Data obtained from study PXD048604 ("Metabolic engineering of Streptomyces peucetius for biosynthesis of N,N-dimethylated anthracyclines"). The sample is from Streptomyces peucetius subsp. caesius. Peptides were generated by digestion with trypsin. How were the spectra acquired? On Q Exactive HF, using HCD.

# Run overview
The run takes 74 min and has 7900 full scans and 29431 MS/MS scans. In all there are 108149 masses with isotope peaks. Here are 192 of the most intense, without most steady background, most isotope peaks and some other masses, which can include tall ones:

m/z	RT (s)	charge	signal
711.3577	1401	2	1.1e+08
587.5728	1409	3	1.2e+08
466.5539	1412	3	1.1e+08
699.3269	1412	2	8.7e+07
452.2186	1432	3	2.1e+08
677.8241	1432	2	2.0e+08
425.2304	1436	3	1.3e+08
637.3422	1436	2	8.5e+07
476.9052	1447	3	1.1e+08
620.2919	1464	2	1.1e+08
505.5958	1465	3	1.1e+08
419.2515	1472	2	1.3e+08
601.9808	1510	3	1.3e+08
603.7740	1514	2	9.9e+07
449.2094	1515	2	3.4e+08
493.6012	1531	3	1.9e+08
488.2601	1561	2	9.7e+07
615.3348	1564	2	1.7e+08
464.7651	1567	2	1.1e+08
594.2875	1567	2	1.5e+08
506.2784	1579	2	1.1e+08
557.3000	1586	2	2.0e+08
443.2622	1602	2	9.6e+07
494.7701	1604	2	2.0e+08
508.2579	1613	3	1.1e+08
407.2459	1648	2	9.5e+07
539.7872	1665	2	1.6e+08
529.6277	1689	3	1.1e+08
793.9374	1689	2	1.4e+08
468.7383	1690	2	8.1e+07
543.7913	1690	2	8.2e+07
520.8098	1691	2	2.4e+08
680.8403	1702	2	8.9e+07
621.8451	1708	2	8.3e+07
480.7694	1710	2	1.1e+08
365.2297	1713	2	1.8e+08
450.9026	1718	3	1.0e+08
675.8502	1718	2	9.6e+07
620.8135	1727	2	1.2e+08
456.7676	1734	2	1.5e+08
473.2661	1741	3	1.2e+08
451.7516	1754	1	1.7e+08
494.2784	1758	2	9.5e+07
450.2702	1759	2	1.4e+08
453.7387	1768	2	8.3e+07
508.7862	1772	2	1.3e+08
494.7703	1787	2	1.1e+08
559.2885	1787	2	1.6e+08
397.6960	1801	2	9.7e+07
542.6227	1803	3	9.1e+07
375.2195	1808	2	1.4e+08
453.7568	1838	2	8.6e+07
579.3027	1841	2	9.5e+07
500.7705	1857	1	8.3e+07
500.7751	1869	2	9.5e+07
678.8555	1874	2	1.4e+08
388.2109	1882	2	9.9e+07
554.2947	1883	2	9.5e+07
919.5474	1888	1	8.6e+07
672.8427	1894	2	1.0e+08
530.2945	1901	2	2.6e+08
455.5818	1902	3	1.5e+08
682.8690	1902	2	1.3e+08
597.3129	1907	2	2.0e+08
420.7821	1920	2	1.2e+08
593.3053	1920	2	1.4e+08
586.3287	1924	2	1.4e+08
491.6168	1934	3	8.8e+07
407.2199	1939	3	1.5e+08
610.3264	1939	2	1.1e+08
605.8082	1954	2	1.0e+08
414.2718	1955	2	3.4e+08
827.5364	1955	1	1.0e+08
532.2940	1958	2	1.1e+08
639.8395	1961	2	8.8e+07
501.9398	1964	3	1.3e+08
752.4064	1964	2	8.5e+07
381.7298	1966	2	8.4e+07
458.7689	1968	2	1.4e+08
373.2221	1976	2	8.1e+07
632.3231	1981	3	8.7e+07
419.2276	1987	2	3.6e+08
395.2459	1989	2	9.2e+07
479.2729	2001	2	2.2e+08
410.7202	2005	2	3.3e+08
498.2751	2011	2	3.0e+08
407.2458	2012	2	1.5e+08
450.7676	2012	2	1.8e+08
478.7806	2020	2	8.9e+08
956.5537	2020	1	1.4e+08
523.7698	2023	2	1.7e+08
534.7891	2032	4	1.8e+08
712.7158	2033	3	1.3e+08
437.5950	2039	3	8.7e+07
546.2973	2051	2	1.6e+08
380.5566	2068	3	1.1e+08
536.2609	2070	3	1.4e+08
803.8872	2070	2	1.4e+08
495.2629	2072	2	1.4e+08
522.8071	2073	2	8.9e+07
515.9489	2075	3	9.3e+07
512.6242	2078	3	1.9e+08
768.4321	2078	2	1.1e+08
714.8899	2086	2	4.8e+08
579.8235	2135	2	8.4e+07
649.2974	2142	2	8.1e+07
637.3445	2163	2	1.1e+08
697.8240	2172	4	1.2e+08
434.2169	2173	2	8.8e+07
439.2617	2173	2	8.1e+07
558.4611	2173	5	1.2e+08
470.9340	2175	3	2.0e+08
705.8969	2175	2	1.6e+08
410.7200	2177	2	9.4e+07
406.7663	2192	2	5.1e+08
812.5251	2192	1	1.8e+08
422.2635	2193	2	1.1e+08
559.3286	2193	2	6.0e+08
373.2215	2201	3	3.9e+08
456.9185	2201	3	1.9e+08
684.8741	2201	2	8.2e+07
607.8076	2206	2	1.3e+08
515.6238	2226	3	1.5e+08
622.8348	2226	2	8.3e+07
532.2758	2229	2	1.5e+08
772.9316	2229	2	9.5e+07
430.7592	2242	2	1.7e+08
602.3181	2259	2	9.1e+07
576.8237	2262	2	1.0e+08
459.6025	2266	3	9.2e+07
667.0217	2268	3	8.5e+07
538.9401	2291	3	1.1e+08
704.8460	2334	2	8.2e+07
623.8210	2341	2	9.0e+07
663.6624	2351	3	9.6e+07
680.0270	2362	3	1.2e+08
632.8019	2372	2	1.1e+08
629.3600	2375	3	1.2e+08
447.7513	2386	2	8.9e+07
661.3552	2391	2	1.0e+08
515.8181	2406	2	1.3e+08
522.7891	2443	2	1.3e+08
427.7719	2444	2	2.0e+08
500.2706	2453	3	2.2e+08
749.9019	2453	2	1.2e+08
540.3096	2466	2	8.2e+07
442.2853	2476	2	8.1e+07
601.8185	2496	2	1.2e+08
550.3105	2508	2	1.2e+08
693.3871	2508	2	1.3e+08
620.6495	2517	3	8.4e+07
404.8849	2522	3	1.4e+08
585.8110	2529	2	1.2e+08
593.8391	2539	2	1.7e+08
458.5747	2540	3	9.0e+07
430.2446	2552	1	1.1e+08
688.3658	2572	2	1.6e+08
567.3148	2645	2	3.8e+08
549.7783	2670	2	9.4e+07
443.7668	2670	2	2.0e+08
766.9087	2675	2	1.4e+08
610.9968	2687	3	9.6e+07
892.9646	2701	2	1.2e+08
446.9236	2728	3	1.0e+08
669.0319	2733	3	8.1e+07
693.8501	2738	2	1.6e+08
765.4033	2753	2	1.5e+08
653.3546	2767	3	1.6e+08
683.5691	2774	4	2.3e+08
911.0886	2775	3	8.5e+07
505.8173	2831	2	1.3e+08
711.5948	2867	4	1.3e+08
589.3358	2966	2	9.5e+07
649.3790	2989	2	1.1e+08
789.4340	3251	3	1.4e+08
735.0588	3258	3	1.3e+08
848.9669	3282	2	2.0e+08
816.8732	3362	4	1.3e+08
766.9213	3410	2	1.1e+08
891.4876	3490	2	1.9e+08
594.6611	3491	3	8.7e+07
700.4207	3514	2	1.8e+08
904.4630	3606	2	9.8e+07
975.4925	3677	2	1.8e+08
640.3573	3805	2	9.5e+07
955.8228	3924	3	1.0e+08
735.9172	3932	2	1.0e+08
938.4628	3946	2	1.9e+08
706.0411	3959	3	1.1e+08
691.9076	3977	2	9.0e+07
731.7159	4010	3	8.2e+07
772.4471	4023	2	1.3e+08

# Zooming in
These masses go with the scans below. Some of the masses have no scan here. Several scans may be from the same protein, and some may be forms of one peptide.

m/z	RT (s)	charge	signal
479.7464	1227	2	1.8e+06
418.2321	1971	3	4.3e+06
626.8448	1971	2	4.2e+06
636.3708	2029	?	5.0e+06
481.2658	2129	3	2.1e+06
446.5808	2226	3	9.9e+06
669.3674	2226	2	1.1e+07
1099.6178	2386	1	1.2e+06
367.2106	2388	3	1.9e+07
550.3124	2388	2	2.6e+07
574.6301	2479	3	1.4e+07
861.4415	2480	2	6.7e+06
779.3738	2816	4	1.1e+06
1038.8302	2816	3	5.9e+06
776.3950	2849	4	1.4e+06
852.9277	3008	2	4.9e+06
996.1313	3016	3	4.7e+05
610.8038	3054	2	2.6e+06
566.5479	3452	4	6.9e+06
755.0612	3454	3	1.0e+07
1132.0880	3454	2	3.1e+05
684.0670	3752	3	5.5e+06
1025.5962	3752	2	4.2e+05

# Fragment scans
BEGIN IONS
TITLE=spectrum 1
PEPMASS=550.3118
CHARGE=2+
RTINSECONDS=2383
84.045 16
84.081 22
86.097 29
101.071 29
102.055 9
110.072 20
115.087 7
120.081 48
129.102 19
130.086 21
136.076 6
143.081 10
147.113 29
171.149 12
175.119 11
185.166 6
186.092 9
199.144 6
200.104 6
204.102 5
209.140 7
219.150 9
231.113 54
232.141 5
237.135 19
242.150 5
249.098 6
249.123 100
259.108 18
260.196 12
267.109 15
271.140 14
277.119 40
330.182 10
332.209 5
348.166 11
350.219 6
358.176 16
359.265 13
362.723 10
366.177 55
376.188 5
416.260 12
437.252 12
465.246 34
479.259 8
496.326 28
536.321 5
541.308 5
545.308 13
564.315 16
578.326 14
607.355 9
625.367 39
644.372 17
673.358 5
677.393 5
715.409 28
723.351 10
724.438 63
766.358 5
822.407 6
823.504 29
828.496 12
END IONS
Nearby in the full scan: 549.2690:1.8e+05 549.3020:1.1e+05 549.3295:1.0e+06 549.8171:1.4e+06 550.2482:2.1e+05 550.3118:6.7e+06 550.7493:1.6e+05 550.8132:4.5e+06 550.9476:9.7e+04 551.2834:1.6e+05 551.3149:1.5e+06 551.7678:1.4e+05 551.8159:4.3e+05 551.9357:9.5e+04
Ion assignments:
147.11 → y_1 +K
260.20 → y_2 +L
359.27 → y_3 +V
496.33 → y_4 +H
625.37 → y_5 +E
724.44 → y_6 +V
362.72 → y_6++
823.50 → y_7 +V
277.12 → b_2 +EF
376.19 → b_3 +V
129.10 → y_1-H2O
130.09 → y_1-NH3
607.36 → y_5-H2O
259.11 → b_2-H2O
358.18 → b_3-H2O
723.35 → b_6-H2O
822.41 → b_7-H2O
102.06 → a_1
249.12 → a_2
541.31 → parent-H2O++
171.15 → int(VV-CO)
199.14 → int(VV)
209.14 → int(HV-CO)
237.14 → int(HV)
249.10 → int(EH-H2O)
267.11 → int(EH)
348.17 → int(VEH-H2O)
350.22 → int(HVL)
366.18 → int(VEH)
465.25 → int(VVEH)
479.26 → int(EHVL)
84.05 → immonium E-H2O
84.08 → immonium K-NH3
86.10 → immonium L/I
110.07 → immonium H
120.08 → immonium F
First choice: EFVVEHVLK
Conf.: very strong
From: S-adenosylmethionine synthase (samII, Q05H71)

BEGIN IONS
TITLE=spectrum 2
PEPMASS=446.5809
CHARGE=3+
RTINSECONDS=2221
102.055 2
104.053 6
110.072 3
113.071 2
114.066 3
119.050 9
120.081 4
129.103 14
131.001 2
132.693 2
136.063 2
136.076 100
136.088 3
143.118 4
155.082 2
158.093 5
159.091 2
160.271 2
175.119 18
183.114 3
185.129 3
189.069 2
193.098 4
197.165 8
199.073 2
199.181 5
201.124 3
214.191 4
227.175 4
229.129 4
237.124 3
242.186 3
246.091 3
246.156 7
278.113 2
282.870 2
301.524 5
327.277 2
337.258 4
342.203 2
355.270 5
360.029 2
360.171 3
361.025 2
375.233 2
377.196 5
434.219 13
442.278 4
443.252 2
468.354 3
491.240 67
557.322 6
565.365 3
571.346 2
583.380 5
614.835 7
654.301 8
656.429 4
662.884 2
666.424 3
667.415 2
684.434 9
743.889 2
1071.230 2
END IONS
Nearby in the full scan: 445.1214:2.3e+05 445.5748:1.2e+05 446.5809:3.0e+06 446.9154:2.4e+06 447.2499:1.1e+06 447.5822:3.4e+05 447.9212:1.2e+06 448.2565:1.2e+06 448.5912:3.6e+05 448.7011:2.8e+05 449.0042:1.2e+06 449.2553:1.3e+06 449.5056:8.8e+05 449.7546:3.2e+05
Ion assignments:
175.12 → y_1 +R
246.16 → y_2 +A
377.20 → y_3 +M
434.22 → y_4 +G
491.24 → y_5 +G
654.30 → y_6 +Y
242.19 → b_2 +KI
355.27 → b_3 +I
468.35 → b_4 +I
583.38 → b_5 +D
684.43 → b_6 +T
158.09 → y_1-NH3
229.13 → y_2-NH3
360.17 → y_3-NH3
337.26 → b_3-H2O
565.37 → b_5-H2O
666.42 → b_6-H2O
214.19 → a_2
327.28 → a_3
656.43 → a_6
189.07 → int(GM)
199.18 → int(II-CO)
227.18 → int(II)
246.09 → int(GGM)
278.11 → int(YGG)
342.20 → int(IID)
443.25 → int(IIDT)
104.05 → immonium M
136.08 → immonium Y
First choice: KIIIDTYGGMAR
Conf.: very strong
From: S-adenosylmethionine synthase (samII, Q05H71)

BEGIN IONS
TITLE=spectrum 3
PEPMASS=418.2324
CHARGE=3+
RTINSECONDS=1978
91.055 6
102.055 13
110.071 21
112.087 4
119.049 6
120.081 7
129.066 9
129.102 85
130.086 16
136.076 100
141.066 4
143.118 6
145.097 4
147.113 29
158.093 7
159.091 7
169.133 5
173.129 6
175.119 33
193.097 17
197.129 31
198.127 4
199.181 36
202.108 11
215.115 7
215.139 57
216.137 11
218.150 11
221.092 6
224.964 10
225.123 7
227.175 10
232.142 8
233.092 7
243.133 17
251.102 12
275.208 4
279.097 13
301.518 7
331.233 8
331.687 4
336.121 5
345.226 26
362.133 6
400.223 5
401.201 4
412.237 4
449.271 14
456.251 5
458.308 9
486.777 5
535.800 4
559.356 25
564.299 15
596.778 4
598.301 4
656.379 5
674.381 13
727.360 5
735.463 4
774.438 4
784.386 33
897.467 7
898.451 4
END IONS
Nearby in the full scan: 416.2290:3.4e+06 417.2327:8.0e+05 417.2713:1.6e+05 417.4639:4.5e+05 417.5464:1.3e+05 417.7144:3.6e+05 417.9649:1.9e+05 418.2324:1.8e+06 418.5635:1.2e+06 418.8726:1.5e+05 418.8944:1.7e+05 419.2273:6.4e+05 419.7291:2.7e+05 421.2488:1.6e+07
Ion assignments:
147.11 → y_1 +K
275.21 → y_2 +K
449.27 → y_4 +SS
564.30 → y_5 +D
727.36 → y_6 +Y
784.39 → y_7 +G
897.47 → y_8 +I
227.18 → b_2 +IL
129.10 → y_1-H2O
130.09 → y_1-NH3
216.14 → y_4-H2O++
199.18 → a_2
336.12 → int(GYD)
102.06 → immonium E
136.08 → immonium Y
First choice: ILEIGYDSSKK
Conf.: very strong
From: S-adenosylmethionine synthase (samII, Q05H71)
Probable co-eluting peptide: YDTILGR (2+, m/z 419.23): y_1 175.12, y_2 232.14, b_2 279.10, y_3 345.23, y_4 458.31, y_5 559.36, y_6 674.38

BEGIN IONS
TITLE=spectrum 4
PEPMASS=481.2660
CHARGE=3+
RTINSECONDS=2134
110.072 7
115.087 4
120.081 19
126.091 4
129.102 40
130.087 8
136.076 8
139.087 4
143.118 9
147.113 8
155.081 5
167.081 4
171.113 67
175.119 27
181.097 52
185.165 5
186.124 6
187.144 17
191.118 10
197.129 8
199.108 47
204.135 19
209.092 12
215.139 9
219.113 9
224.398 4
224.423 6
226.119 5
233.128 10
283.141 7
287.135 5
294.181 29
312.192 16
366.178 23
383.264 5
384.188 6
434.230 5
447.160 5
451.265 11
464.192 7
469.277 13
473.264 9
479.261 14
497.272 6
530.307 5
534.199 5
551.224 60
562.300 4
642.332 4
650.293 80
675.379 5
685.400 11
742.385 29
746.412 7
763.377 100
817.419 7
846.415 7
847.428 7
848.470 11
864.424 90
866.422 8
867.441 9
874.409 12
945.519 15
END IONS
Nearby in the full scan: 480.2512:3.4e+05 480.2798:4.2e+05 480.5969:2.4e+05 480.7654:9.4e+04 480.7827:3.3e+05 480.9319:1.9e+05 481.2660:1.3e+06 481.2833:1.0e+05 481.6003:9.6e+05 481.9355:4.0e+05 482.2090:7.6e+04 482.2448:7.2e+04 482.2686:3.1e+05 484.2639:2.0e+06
Ion assignments:
147.11 → y_1 +K
204.14 → y_2 +G
685.40 → y_6
848.47 → y_7 +Y
945.52 → y_8 +P
473.26 → y_8++
226.12 → b_2 +KN(-17.03)
283.14 → b_3 +G
384.19 → b_4 +T
497.27 → b_5 +I
129.10 → y_1-H2O
130.09 → y_1-NH3
186.12 → y_2-H2O
209.09 → b_2-NH3
366.18 → b_4-H2O
479.26 → b_5-H2O
469.28 → a_5
136.08 → immonium Y
First choice: KN(-17.03)GTIPYLRPDGK
Conf.: moderate
From: S-adenosylmethionine synthase (samII, Q05H71), if the peptide is right

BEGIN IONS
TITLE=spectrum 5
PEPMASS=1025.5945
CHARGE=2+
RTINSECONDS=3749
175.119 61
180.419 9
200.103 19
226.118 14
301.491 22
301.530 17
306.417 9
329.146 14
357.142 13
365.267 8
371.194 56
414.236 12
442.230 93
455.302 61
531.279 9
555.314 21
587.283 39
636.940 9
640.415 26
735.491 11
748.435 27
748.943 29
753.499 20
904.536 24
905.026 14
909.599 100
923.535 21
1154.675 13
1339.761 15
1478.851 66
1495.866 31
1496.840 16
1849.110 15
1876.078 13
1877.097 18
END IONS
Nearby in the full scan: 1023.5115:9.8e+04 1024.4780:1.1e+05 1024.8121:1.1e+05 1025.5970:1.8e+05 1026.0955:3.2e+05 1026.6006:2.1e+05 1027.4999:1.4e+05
Ion assignments:
175.12 → y_1 +R
640.42 → y_6
909.60 → y_8 +LR
1495.87 → y_13
748.44 → y_13++
904.54 → y_16++ +QAI
371.19 → b_3 +IEQ
442.23 → b_4 +A
555.31 → b_5 +I
1876.08 → b_17
455.30 → y_4-NH3
1154.68 → y_10-NH3
1478.85 → y_13-NH3
414.24 → a_4
200.10 → int(QA)
226.12 → int(PQ)
329.15 → int(EQA)
587.28 → int(PQVFD)
748.94 → y_13++ iso1
1877.10 → b_17 iso1
First choice: IEQAIPQVFDLRPAAIIR
Conf.: strong
From: S-adenosylmethionine synthase (samII, Q05H71)

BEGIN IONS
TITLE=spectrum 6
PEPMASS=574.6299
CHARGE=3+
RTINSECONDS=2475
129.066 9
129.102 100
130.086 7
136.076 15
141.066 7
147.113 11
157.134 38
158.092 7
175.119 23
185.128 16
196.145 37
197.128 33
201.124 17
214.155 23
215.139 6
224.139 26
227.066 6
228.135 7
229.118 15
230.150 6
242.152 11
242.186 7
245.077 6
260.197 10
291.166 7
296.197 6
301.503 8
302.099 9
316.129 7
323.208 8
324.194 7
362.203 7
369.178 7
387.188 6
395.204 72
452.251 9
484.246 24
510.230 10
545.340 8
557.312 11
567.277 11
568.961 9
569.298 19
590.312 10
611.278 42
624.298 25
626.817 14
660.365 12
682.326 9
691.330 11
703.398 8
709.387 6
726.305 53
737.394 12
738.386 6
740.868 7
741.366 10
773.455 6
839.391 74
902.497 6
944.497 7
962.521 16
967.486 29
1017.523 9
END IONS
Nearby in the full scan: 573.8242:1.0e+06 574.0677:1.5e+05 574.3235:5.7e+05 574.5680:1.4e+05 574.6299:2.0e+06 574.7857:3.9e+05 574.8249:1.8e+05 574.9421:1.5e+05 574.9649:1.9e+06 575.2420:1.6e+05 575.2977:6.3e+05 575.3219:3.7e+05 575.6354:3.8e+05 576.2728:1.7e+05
Ion assignments:
175.12 → y_1 +R
395.20 → y_3 +GY
510.23 → y_4 +D
611.28 → y_5 +T
726.31 → y_6 +D
839.39 → y_7 +L
967.49 → y_8 +K
484.25 → y_8++
569.30 → y_10++ +GI
626.82 → y_11++ +D
691.33 → y_12++ +E
740.87 → y_13++ +V
242.15 → b_2 +QL
158.09 → y_1-NH3
682.33 → y_12-H2O++
224.14 → b_2-H2O
323.21 → b_3-H2O
324.19 → b_3-NH3
452.25 → b_4-H2O
567.28 → b_5-H2O
624.30 → b_6-H2O
214.16 → a_2
201.12 → int(VE-CO)
227.07 → int(ED-H2O)
229.12 → int(VE)
242.19 → int(IK)
245.08 → int(ED)
302.10 → int(EDG)
136.08 → immonium Y
741.37 → y_13++ iso1
First choice: QLVEDGIKLDTDGYR
Conf.: very strong
From: S-adenosylmethionine synthase (samII, Q05H71)
Probable co-eluting peptide: ALGTTLLDASGK (2+, m/z 573.82): y_1 147.11, b_2 185.13, y_3 291.17, y_4 362.20, y_6 590.31, y_7 703.40, y_10 962.52

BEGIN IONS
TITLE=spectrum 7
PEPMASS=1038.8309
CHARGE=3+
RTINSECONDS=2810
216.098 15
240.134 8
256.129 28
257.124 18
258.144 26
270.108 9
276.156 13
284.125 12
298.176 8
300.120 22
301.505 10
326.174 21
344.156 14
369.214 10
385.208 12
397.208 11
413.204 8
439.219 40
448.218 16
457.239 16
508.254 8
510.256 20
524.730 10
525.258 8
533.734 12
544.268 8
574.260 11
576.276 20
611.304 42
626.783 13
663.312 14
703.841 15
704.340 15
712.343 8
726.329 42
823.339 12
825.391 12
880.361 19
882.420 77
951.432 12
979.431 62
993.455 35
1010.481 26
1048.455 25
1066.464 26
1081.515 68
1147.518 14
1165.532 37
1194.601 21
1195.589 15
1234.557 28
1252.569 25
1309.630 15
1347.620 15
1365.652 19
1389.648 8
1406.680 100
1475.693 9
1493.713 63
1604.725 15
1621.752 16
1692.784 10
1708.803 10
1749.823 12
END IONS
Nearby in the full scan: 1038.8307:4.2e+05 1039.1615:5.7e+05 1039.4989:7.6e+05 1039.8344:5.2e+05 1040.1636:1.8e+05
Ion assignments:
276.16 → y_2 +EK
439.22 → y_3 +Y
510.26 → y_4 +A
611.30 → y_5 +T
726.33 → y_6 +D
825.39 → y_7 +V
413.20 → y_7++
882.42 → y_8 +G
1010.48 → y_9 +Q
1081.52 → y_10 +A
1194.60 → y_11 +I
1309.63 → y_12 +D
1406.68 → y_13 +P
703.84 → y_13++
1749.82 → y_17
448.22 → b_4
576.28 → b_6 +GA
663.31 → b_7 +S
823.34 → b_8 +C(+57.02)
880.36 → b_9 +G
979.43 → b_10 +V
1066.46 → b_11 +S
533.73 → b_11++
1165.53 → b_12 +V
1252.57 → b_13 +S
626.78 → b_13++
1365.65 → b_14 +I
1493.71 → b_16 +GA
1621.75 → b_17 +Q
1708.80 → b_18 +S
258.14 → y_2-H2O
993.46 → y_9-NH3
1389.65 → y_13-NH3
216.10 → b_4-NH3++
1048.46 → b_11-H2O
524.73 → b_11-H2O++
1147.52 → b_12-H2O
574.26 → b_12-H2O++
1234.56 → b_13-H2O
1347.62 → b_14-H2O
1475.69 → b_16-H2O
1604.73 → b_17-NH3
951.43 → a_10
257.12 → int(GAQ)
300.12 → int(SPD)
326.17 → int(PDI)
344.16 → int(GAQS)
397.21 → int(PDIA)
704.34 → y_13++ iso1
First choice: KGFDGASC(+57.02)GVSVSIGAQSPDIAQGVDTAYEK
Conf.: very strong
From: S-adenosylmethionine synthase (samII, Q05H71)

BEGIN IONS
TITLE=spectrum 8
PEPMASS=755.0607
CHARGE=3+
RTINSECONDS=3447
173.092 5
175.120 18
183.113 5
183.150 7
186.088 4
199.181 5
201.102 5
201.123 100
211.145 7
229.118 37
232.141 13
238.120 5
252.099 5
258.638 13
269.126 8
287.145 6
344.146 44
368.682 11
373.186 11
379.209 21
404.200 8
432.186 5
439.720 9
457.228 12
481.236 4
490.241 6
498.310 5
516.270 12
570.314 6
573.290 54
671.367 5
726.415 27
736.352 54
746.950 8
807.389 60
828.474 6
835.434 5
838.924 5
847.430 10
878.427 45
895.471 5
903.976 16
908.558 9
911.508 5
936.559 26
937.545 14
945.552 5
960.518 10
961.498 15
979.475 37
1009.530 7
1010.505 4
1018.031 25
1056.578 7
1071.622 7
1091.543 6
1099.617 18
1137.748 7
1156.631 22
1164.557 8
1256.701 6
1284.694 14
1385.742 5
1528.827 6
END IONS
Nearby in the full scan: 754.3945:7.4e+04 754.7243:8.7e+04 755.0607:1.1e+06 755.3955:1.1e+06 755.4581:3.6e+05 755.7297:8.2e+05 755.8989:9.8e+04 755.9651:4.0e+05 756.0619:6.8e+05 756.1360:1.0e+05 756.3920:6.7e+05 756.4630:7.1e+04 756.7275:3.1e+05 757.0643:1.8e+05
Ion assignments:
175.12 → y_1 +R
232.14 → y_2 +G
379.21 → y_3 +F
516.27 → y_4 +H
258.64 → y_4++
573.29 → y_5 +G
287.15 → y_5++
736.35 → y_6 +Y
368.68 → y_6++
807.39 → y_7 +A
404.20 → y_7++
878.43 → y_8 +A
439.72 → y_8++
979.48 → y_9 +T
490.24 → y_9++
1164.56 → y_11 +GQ
847.43 → y_15++
903.98 → y_16++ +L
960.52 → y_17++ +L
1018.03 → y_18++ +D
229.12 → b_2 +DL
344.15 → b_3 +D
457.23 → b_4 +L
570.31 → b_5 +L
726.42 → b_6 +R
936.56 → b_8 +PI
1099.62 → b_9 +Y
1156.63 → b_10 +G
1284.69 → b_11 +Q
1385.74 → b_12 +T
481.24 → y_9-H2O++
838.92 → y_15-NH3++
201.12 → a_2
908.56 → a_8
1071.62 → a_9
1256.70 → a_11
173.09 → int(TA)
183.15 → int(PI-CO)
186.09 → int(GQ)
211.15 → int(PI)
First choice: DLDLLRPIYGQTAAYGHFGR
Conf.: very strong
From: S-adenosylmethionine synthase (samII, Q05H71)

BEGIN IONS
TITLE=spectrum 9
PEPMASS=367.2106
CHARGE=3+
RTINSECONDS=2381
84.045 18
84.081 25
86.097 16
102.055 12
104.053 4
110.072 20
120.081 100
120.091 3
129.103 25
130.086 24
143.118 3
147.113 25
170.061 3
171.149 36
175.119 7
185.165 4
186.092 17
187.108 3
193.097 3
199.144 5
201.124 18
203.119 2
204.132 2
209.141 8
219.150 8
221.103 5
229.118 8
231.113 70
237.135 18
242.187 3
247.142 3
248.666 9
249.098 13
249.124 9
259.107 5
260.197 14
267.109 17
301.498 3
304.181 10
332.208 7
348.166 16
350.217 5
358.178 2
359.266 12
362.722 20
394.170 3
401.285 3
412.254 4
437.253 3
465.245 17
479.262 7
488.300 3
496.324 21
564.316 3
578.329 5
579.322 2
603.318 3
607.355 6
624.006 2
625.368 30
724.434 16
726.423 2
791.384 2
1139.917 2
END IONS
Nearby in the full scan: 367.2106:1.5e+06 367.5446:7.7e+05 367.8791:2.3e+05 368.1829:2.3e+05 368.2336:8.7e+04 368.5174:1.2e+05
Same neutral mass as scan 1, at another charge and at about the same time. The peaks in common include scan 1's y_1, y_2, y_3, y_4, y_5, y_6 and y_6++.
Ion assignments:
147.11 → y_1 +K
260.20 → y_2 +L
359.27 → y_3 +V
496.32 → y_4 +H
248.67 → y_4++
625.37 → y_5 +E
724.43 → y_6 +V
362.72 → y_6++
412.25 → y_7++ +V
129.10 → y_1-H2O
130.09 → y_1-NH3
242.19 → y_2-H2O
607.36 → y_5-H2O
304.18 → y_5-H2O++
259.11 → b_2-H2O
358.18 → b_3-H2O
102.06 → a_1
249.12 → a_2
171.15 → int(VV-CO)
199.14 → int(VV)
201.12 → int(VE-CO)
209.14 → int(HV-CO)
229.12 → int(VE)
237.14 → int(HV)
249.10 → int(EH-H2O)
267.11 → int(EH)
350.22 → int(HVL)
465.25 → int(VVEH)
479.26 → int(EHVL)
84.05 → immonium E-H2O
84.08 → immonium K-NH3
86.10 → immonium L/I
110.07 → immonium H
120.08 → immonium F
First choice: EFVVEHVLK
Conf.: very strong
From: S-adenosylmethionine synthase (samII, Q05H71)

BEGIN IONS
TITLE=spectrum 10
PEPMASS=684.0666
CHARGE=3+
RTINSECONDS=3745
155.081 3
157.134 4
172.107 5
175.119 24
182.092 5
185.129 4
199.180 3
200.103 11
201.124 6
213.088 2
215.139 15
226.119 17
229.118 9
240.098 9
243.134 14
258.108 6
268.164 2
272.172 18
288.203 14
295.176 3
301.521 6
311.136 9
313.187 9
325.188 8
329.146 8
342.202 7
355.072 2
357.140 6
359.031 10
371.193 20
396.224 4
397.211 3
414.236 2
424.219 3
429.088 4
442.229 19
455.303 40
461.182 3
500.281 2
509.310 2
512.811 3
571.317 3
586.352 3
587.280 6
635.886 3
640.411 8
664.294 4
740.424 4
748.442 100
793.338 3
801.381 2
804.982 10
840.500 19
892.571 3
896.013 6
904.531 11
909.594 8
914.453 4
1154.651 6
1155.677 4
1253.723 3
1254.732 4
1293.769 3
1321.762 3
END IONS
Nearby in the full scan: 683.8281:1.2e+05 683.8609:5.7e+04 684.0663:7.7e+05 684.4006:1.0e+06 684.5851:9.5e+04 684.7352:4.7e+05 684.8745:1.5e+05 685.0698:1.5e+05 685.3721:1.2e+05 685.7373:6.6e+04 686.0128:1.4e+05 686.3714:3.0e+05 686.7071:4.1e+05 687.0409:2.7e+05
Same neutral mass as scan 5, at another charge and at about the same time. Shared peaks include scan 5's b_3, b_4, y_1, y_6, y_8, y_13++ and y_16++.
Ion assignments:
175.12 → y_1 +R
288.20 → y_2 +I
640.41 → y_6
909.59 → y_8 +LR
455.30 → y_8++
512.81 → y_9++ +D
586.35 → y_10++ +F
635.89 → y_11++ +V
748.44 → y_13++ +PQ
804.98 → y_14++ +I
840.50 → y_15++ +A
904.53 → y_16++ +Q
243.13 → b_2 +IE
371.19 → b_3 +Q
442.23 → b_4 +A
892.57 → y_8-NH3
896.01 → y_16-NH3++
424.22 → b_4-H2O
215.14 → a_2
414.24 → a_4
157.13 → int(AI-CO)
172.11 → int(QA-CO)
185.13 → int(AI)
200.10 → int(QA)
201.12 → int(DL-CO)
226.12 → int(PQ)
229.12 → int(DL)
240.10 → int(EQ-H2O)
258.11 → int(EQ)
311.14 → int(EQA-H2O)
313.19 → int(QAI)
325.19 → int(PQV)
329.15 → int(EQA)
587.28 → int(PQVFD)
First choice: IEQAIPQVFDLRPAAIIR
Conf.: very strong
From: S-adenosylmethionine synthase (samII, Q05H71)

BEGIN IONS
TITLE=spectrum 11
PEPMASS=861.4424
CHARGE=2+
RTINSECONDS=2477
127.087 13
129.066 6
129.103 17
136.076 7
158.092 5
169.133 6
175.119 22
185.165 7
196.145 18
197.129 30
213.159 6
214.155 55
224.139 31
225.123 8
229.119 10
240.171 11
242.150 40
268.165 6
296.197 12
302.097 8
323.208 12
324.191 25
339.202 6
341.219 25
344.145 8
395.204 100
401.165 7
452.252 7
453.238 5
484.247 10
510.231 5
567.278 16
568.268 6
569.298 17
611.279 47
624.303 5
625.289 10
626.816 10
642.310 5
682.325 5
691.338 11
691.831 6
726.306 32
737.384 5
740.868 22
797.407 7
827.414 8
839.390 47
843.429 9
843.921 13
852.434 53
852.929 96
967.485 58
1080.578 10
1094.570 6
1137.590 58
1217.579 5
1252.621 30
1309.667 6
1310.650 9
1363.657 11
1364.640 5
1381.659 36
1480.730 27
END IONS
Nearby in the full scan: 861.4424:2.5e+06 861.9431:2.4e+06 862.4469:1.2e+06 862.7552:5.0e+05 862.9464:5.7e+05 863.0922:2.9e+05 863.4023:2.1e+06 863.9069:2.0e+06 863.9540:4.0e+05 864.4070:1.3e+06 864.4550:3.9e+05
Same neutral mass as scan 6, in a different charge state and at about the same time. Shared peaks include that scan's y_6, y_7, y_8, y_8++, y_10++, y_11++, y_12++ and y_13++.
Ion assignments:
175.12 → y_1 +R
395.20 → y_3 +GY
510.23 → y_4 +D
611.28 → y_5 +T
726.31 → y_6 +D
839.39 → y_7 +L
967.49 → y_8 +K
484.25 → y_8++
1080.58 → y_9 +I
1137.59 → y_10 +G
569.30 → y_10++
1252.62 → y_11 +D
626.82 → y_11++
1381.66 → y_12 +E
691.34 → y_12++
1480.73 → y_13 +V
740.87 → y_13++
797.41 → y_14++ +L
242.15 → b_2 +QL
341.22 → b_3 +V
642.31 → b_6 +EDG
158.09 → y_1-NH3
1363.66 → y_12-H2O
1364.64 → y_12-NH3
682.33 → y_12-H2O++
224.14 → b_2-H2O
225.12 → b_2-NH3
323.21 → b_3-H2O
324.19 → b_3-NH3
452.25 → b_4-H2O
453.24 → b_4-NH3
567.28 → b_5-H2O
624.30 → b_6-H2O
625.29 → b_6-NH3
737.38 → b_7-H2O
1094.57 → b_10-NH3
1309.67 → b_12-H2O
1310.65 → b_12-NH3
214.16 → a_2
852.43 → parent-H2O++
852.93 → parent-NH3++
185.17 → int(LV-CO)
213.16 → int(LV)
229.12 → int(VE)
302.10 → int(EDG)
344.15 → int(VED)
401.17 → int(VEDG)
136.08 → immonium Y
First choice: QLVEDGIKLDTDGYR
Conf.: very strong
From: S-adenosylmethionine synthase (samII, Q05H71)

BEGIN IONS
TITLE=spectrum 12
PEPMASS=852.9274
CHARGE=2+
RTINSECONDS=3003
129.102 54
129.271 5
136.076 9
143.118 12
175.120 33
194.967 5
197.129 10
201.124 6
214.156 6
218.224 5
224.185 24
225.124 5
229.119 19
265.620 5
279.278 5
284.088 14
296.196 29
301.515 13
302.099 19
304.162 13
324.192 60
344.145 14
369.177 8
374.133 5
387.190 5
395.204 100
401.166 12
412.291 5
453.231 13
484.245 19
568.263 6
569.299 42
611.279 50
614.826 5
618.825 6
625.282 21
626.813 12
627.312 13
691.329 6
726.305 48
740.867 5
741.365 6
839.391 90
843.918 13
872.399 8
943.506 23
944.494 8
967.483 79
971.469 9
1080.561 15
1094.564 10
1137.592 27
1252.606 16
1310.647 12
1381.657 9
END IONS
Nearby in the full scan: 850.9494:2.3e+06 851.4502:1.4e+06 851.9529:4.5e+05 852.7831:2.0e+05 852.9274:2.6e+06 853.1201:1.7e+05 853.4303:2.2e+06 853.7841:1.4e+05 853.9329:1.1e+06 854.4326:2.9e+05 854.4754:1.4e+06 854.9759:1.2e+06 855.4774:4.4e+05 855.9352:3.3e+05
Compared with scan 6, the neutral mass is about 17.03 Da lighter. Recurring here: that scan's y_6, y_7, y_8, y_8++, y_10++, y_11++, y_12++ and y_13++. Moved by the same mass: scan 6's b_2 to 225.12.
Ion assignments:
175.12 → y_1 +R
395.20 → y_3 +GY
611.28 → y_5 +TD
726.31 → y_6 +D
839.39 → y_7 +L
967.48 → y_8 +K
484.25 → y_8++
1080.56 → y_9 +I
1137.59 → y_10 +G
569.30 → y_10++
1252.61 → y_11 +D
626.81 → y_11++
1381.66 → y_12 +E
691.33 → y_12++
740.87 → y_13++ +V
225.12 → b_2 +(-17.03)-QL
324.19 → b_3 +V
453.23 → b_4 +E
568.26 → b_5 +D
625.28 → b_6 +G
1094.56 → b_10
1310.65 → b_12 +TD
197.13 → a_2
296.20 → a_3
843.92 → parent-H2O++
201.12 → int(VE-CO)
229.12 → int(VE)
284.09 → int(EDG-H2O)
302.10 → int(EDG)
344.15 → int(VED)
401.17 → int(VEDG)
412.29 → int(GIKL)
136.08 → immonium Y
627.31 → y_11++ iso1
741.37 → y_13++ iso1
First choice: (-17.03)-QLVEDGIKLDTDGYR
Conf.: very strong
From: S-adenosylmethionine synthase (samII, Q05H71)

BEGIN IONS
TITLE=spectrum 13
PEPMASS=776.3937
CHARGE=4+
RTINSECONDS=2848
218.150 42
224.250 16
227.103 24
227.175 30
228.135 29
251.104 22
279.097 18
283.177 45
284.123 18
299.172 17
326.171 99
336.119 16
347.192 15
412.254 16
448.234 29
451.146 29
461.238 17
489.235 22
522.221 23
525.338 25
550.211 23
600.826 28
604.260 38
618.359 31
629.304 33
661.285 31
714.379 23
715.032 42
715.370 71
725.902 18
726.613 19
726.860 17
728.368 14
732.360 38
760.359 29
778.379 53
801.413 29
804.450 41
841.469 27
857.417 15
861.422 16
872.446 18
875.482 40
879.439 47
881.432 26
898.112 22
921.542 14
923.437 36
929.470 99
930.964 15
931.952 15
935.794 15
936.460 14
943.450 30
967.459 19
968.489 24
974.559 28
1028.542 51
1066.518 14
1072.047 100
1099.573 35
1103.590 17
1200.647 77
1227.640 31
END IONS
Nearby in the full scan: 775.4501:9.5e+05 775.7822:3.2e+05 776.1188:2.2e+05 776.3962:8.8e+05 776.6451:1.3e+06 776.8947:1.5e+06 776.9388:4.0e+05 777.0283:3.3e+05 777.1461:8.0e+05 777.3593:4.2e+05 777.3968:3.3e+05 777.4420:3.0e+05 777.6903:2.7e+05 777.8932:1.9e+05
Ion assignments: nothing assigned
First choice: no reliable match
Several fragments fit a peptide of similar m/z: LLVGAAVGASPEALER (2+, m/z 776.94): b_2 227.18, b_6 525.34, y_6 714.38, y_7 801.41, y_8 872.45, y_9 929.47, y_10 1028.54, y_11 1099.57, y_13 1227.64

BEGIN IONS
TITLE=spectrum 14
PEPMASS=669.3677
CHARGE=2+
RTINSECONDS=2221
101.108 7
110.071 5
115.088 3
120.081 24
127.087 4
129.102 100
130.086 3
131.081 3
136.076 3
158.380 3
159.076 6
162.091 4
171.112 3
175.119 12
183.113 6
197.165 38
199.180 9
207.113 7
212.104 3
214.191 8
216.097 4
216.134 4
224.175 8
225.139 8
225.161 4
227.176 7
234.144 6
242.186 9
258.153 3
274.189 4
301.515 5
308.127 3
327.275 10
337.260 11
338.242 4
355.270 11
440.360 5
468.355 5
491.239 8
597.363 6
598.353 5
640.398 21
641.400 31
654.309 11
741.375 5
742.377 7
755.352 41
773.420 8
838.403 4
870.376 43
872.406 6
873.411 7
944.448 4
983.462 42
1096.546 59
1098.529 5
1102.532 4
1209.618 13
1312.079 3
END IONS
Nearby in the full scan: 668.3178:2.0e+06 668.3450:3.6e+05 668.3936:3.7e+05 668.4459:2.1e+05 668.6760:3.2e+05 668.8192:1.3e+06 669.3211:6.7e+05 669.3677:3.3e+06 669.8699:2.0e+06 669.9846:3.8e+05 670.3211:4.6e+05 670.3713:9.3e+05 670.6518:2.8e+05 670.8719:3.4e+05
Same neutral mass as scan 2, in a different charge state and at about the same time. The peaks in common include that scan's b_2, b_3, b_4, y_1, y_5 and y_6.
Ion assignments:
175.12 → y_1 +R
491.24 → y_5
654.31 → y_6 +Y
755.35 → y_7 +T
870.38 → y_8 +D
983.46 → y_9 +I
1096.55 → y_10 +I
242.19 → b_2 +KI
355.27 → b_3 +I
468.36 → b_4 +I
224.18 → b_2-H2O
225.16 → b_2-NH3
337.26 → b_3-H2O
338.24 → b_3-NH3
101.11 → a_1
214.19 → a_2
327.28 → a_3
440.36 → a_4
199.18 → int(II-CO)
227.18 → int(II)
136.08 → immonium Y
First choice: KIIIDTYGGMAR
Conf.: very strong
From: S-adenosylmethionine synthase (samII, Q05H71)

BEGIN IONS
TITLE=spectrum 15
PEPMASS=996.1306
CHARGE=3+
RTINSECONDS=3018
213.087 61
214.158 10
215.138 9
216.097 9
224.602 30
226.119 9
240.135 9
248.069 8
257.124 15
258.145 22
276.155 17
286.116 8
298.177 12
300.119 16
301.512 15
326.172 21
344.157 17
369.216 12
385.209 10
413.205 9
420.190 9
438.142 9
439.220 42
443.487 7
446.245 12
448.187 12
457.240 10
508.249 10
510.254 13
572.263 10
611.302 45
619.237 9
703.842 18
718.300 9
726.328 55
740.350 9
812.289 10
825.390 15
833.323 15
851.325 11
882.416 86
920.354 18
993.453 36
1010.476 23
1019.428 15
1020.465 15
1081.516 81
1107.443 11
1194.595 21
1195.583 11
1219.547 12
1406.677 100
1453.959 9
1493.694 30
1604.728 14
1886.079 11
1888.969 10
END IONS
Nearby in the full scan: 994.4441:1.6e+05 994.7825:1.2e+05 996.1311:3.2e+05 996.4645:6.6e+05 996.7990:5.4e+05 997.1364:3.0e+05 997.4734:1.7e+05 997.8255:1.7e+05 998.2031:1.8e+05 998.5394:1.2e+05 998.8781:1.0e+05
Compared with scan 7, the neutral mass is about 128.10 Da lighter. Recurring here: that scan's y_7, y_7++, y_8, y_9, y_10, y_11, y_13 and y_13++. Moved by the same mass: scan 7's b_10 to 851.33 (b_9 here).
Ion assignments:
276.16 → y_2 +EK
439.22 → y_3 +Y
510.25 → y_4 +A
611.30 → y_5 +T
726.33 → y_6 +D
825.39 → y_7 +V
413.21 → y_7++
882.42 → y_8 +G
1010.48 → y_9 +Q
1081.52 → y_10 +A
1194.60 → y_11 +I
1406.68 → y_13 +PD
703.84 → y_13++
448.19 → b_5
851.33 → b_9
258.15 → y_2-H2O
993.45 → y_9-NH3
1604.73 → y_15-NH3
833.32 → b_9-H2O
920.35 → b_10-H2O
1019.43 → b_11-H2O
1219.55 → b_13-H2O
420.19 → a_5
1493.69 → parent++
213.09 → int(PD)
216.10 → int(QS)
248.07 → int(SC(+57.02))
257.12 → int(GAQ)
300.12 → int(SPD)
326.17 → int(PDI)
344.16 → int(GAQS)
First choice: GFDGASC(+57.02)GVSVSIGAQSPDIAQGVDTAYEK
Conf.: strong
From: S-adenosylmethionine synthase (samII, Q05H71)

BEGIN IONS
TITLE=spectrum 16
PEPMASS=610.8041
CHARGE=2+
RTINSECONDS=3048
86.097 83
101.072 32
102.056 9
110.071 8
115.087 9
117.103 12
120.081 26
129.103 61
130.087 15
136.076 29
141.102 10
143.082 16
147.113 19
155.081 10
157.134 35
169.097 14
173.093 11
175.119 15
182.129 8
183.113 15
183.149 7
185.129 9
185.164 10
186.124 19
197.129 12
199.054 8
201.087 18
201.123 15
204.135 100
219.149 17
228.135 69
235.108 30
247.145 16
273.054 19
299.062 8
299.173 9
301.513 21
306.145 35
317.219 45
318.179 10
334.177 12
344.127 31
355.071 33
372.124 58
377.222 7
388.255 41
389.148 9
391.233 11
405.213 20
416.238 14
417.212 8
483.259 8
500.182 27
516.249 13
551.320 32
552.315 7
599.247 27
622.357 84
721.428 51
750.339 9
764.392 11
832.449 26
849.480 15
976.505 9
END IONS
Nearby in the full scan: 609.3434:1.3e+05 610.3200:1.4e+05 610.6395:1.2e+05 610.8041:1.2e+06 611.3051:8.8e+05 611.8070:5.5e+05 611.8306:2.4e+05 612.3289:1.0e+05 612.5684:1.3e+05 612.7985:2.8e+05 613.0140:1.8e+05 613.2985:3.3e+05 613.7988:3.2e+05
Ion assignments:
147.11 → y_1 +K
204.14 → y_2 +G
317.22 → y_3 +I
388.26 → y_4 +A
551.32 → y_5 +Y
622.36 → y_6 +A
721.43 → y_7 +V
849.48 → y_8 +Q
273.05 → b_2 +C(+39.99)E
372.12 → b_3 +V
500.18 → b_4 +Q
599.25 → b_5 +V
129.10 → y_1-H2O
130.09 → y_1-NH3
186.12 → y_2-H2O
344.13 → a_3
157.13 → int(AI-CO)
185.13 → int(AI)
228.14 → int(VQ)
235.11 → int(AY)
299.17 → int(QVA)
306.15 → int(AYA)
334.18 → int(VAY)
405.21 → int(VAYA)
86.10 → immonium L/I
101.07 → immonium Q
102.06 → immonium E
136.08 → immonium Y
First choice: C(+39.99)EVQVAYAIGK
Conf.: moderate
From: S-adenosylmethionine synthase (samII, Q05H71), if the peptide is right

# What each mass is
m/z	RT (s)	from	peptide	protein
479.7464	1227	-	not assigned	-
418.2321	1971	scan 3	ILEIGYDSSKK	samII
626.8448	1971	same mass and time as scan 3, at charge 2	ILEIGYDSSKK	samII
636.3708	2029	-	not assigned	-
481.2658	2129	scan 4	KN(-17.03)GTIPYLRPDGK (uncertain)	samII, if the peptide is right
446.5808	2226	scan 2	KIIIDTYGGMAR	samII
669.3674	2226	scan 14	KIIIDTYGGMAR	samII
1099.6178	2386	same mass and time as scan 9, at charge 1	EFVVEHVLK	samII
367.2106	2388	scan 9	EFVVEHVLK	samII
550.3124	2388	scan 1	EFVVEHVLK	samII
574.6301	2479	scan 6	QLVEDGIKLDTDGYR	samII
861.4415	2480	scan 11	QLVEDGIKLDTDGYR	samII
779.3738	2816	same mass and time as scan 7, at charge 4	KGFDGASC(+57.02)GVSVSIGAQSPDIAQGVDTAYEK	samII
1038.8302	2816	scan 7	KGFDGASC(+57.02)GVSVSIGAQSPDIAQGVDTAYEK	samII
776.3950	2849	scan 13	not assigned	-
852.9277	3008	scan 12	(-17.03)-QLVEDGIKLDTDGYR	samII
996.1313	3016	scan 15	GFDGASC(+57.02)GVSVSIGAQSPDIAQGVDTAYEK	samII
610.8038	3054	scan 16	C(+39.99)EVQVAYAIGK (uncertain)	samII, if the peptide is right
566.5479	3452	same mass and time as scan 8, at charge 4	DLDLLRPIYGQTAAYGHFGR	samII
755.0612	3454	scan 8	DLDLLRPIYGQTAAYGHFGR	samII
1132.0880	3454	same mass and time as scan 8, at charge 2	DLDLLRPIYGQTAAYGHFGR	samII
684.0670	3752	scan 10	IEQAIPQVFDLRPAAIIR	samII
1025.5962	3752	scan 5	IEQAIPQVFDLRPAAIIR	samII

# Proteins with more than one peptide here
- Scans 1, 2, 3, 5, 6, 7, 8, 9, 10, 11, 12, 14 and 15: 8 peptides of S-adenosylmethionine synthase (samII, Q05H71). These scans cover residues 73-113, 216-239, 263-274 and 343-380 of its 402 residues. Scans 4 and 16 may belong here too.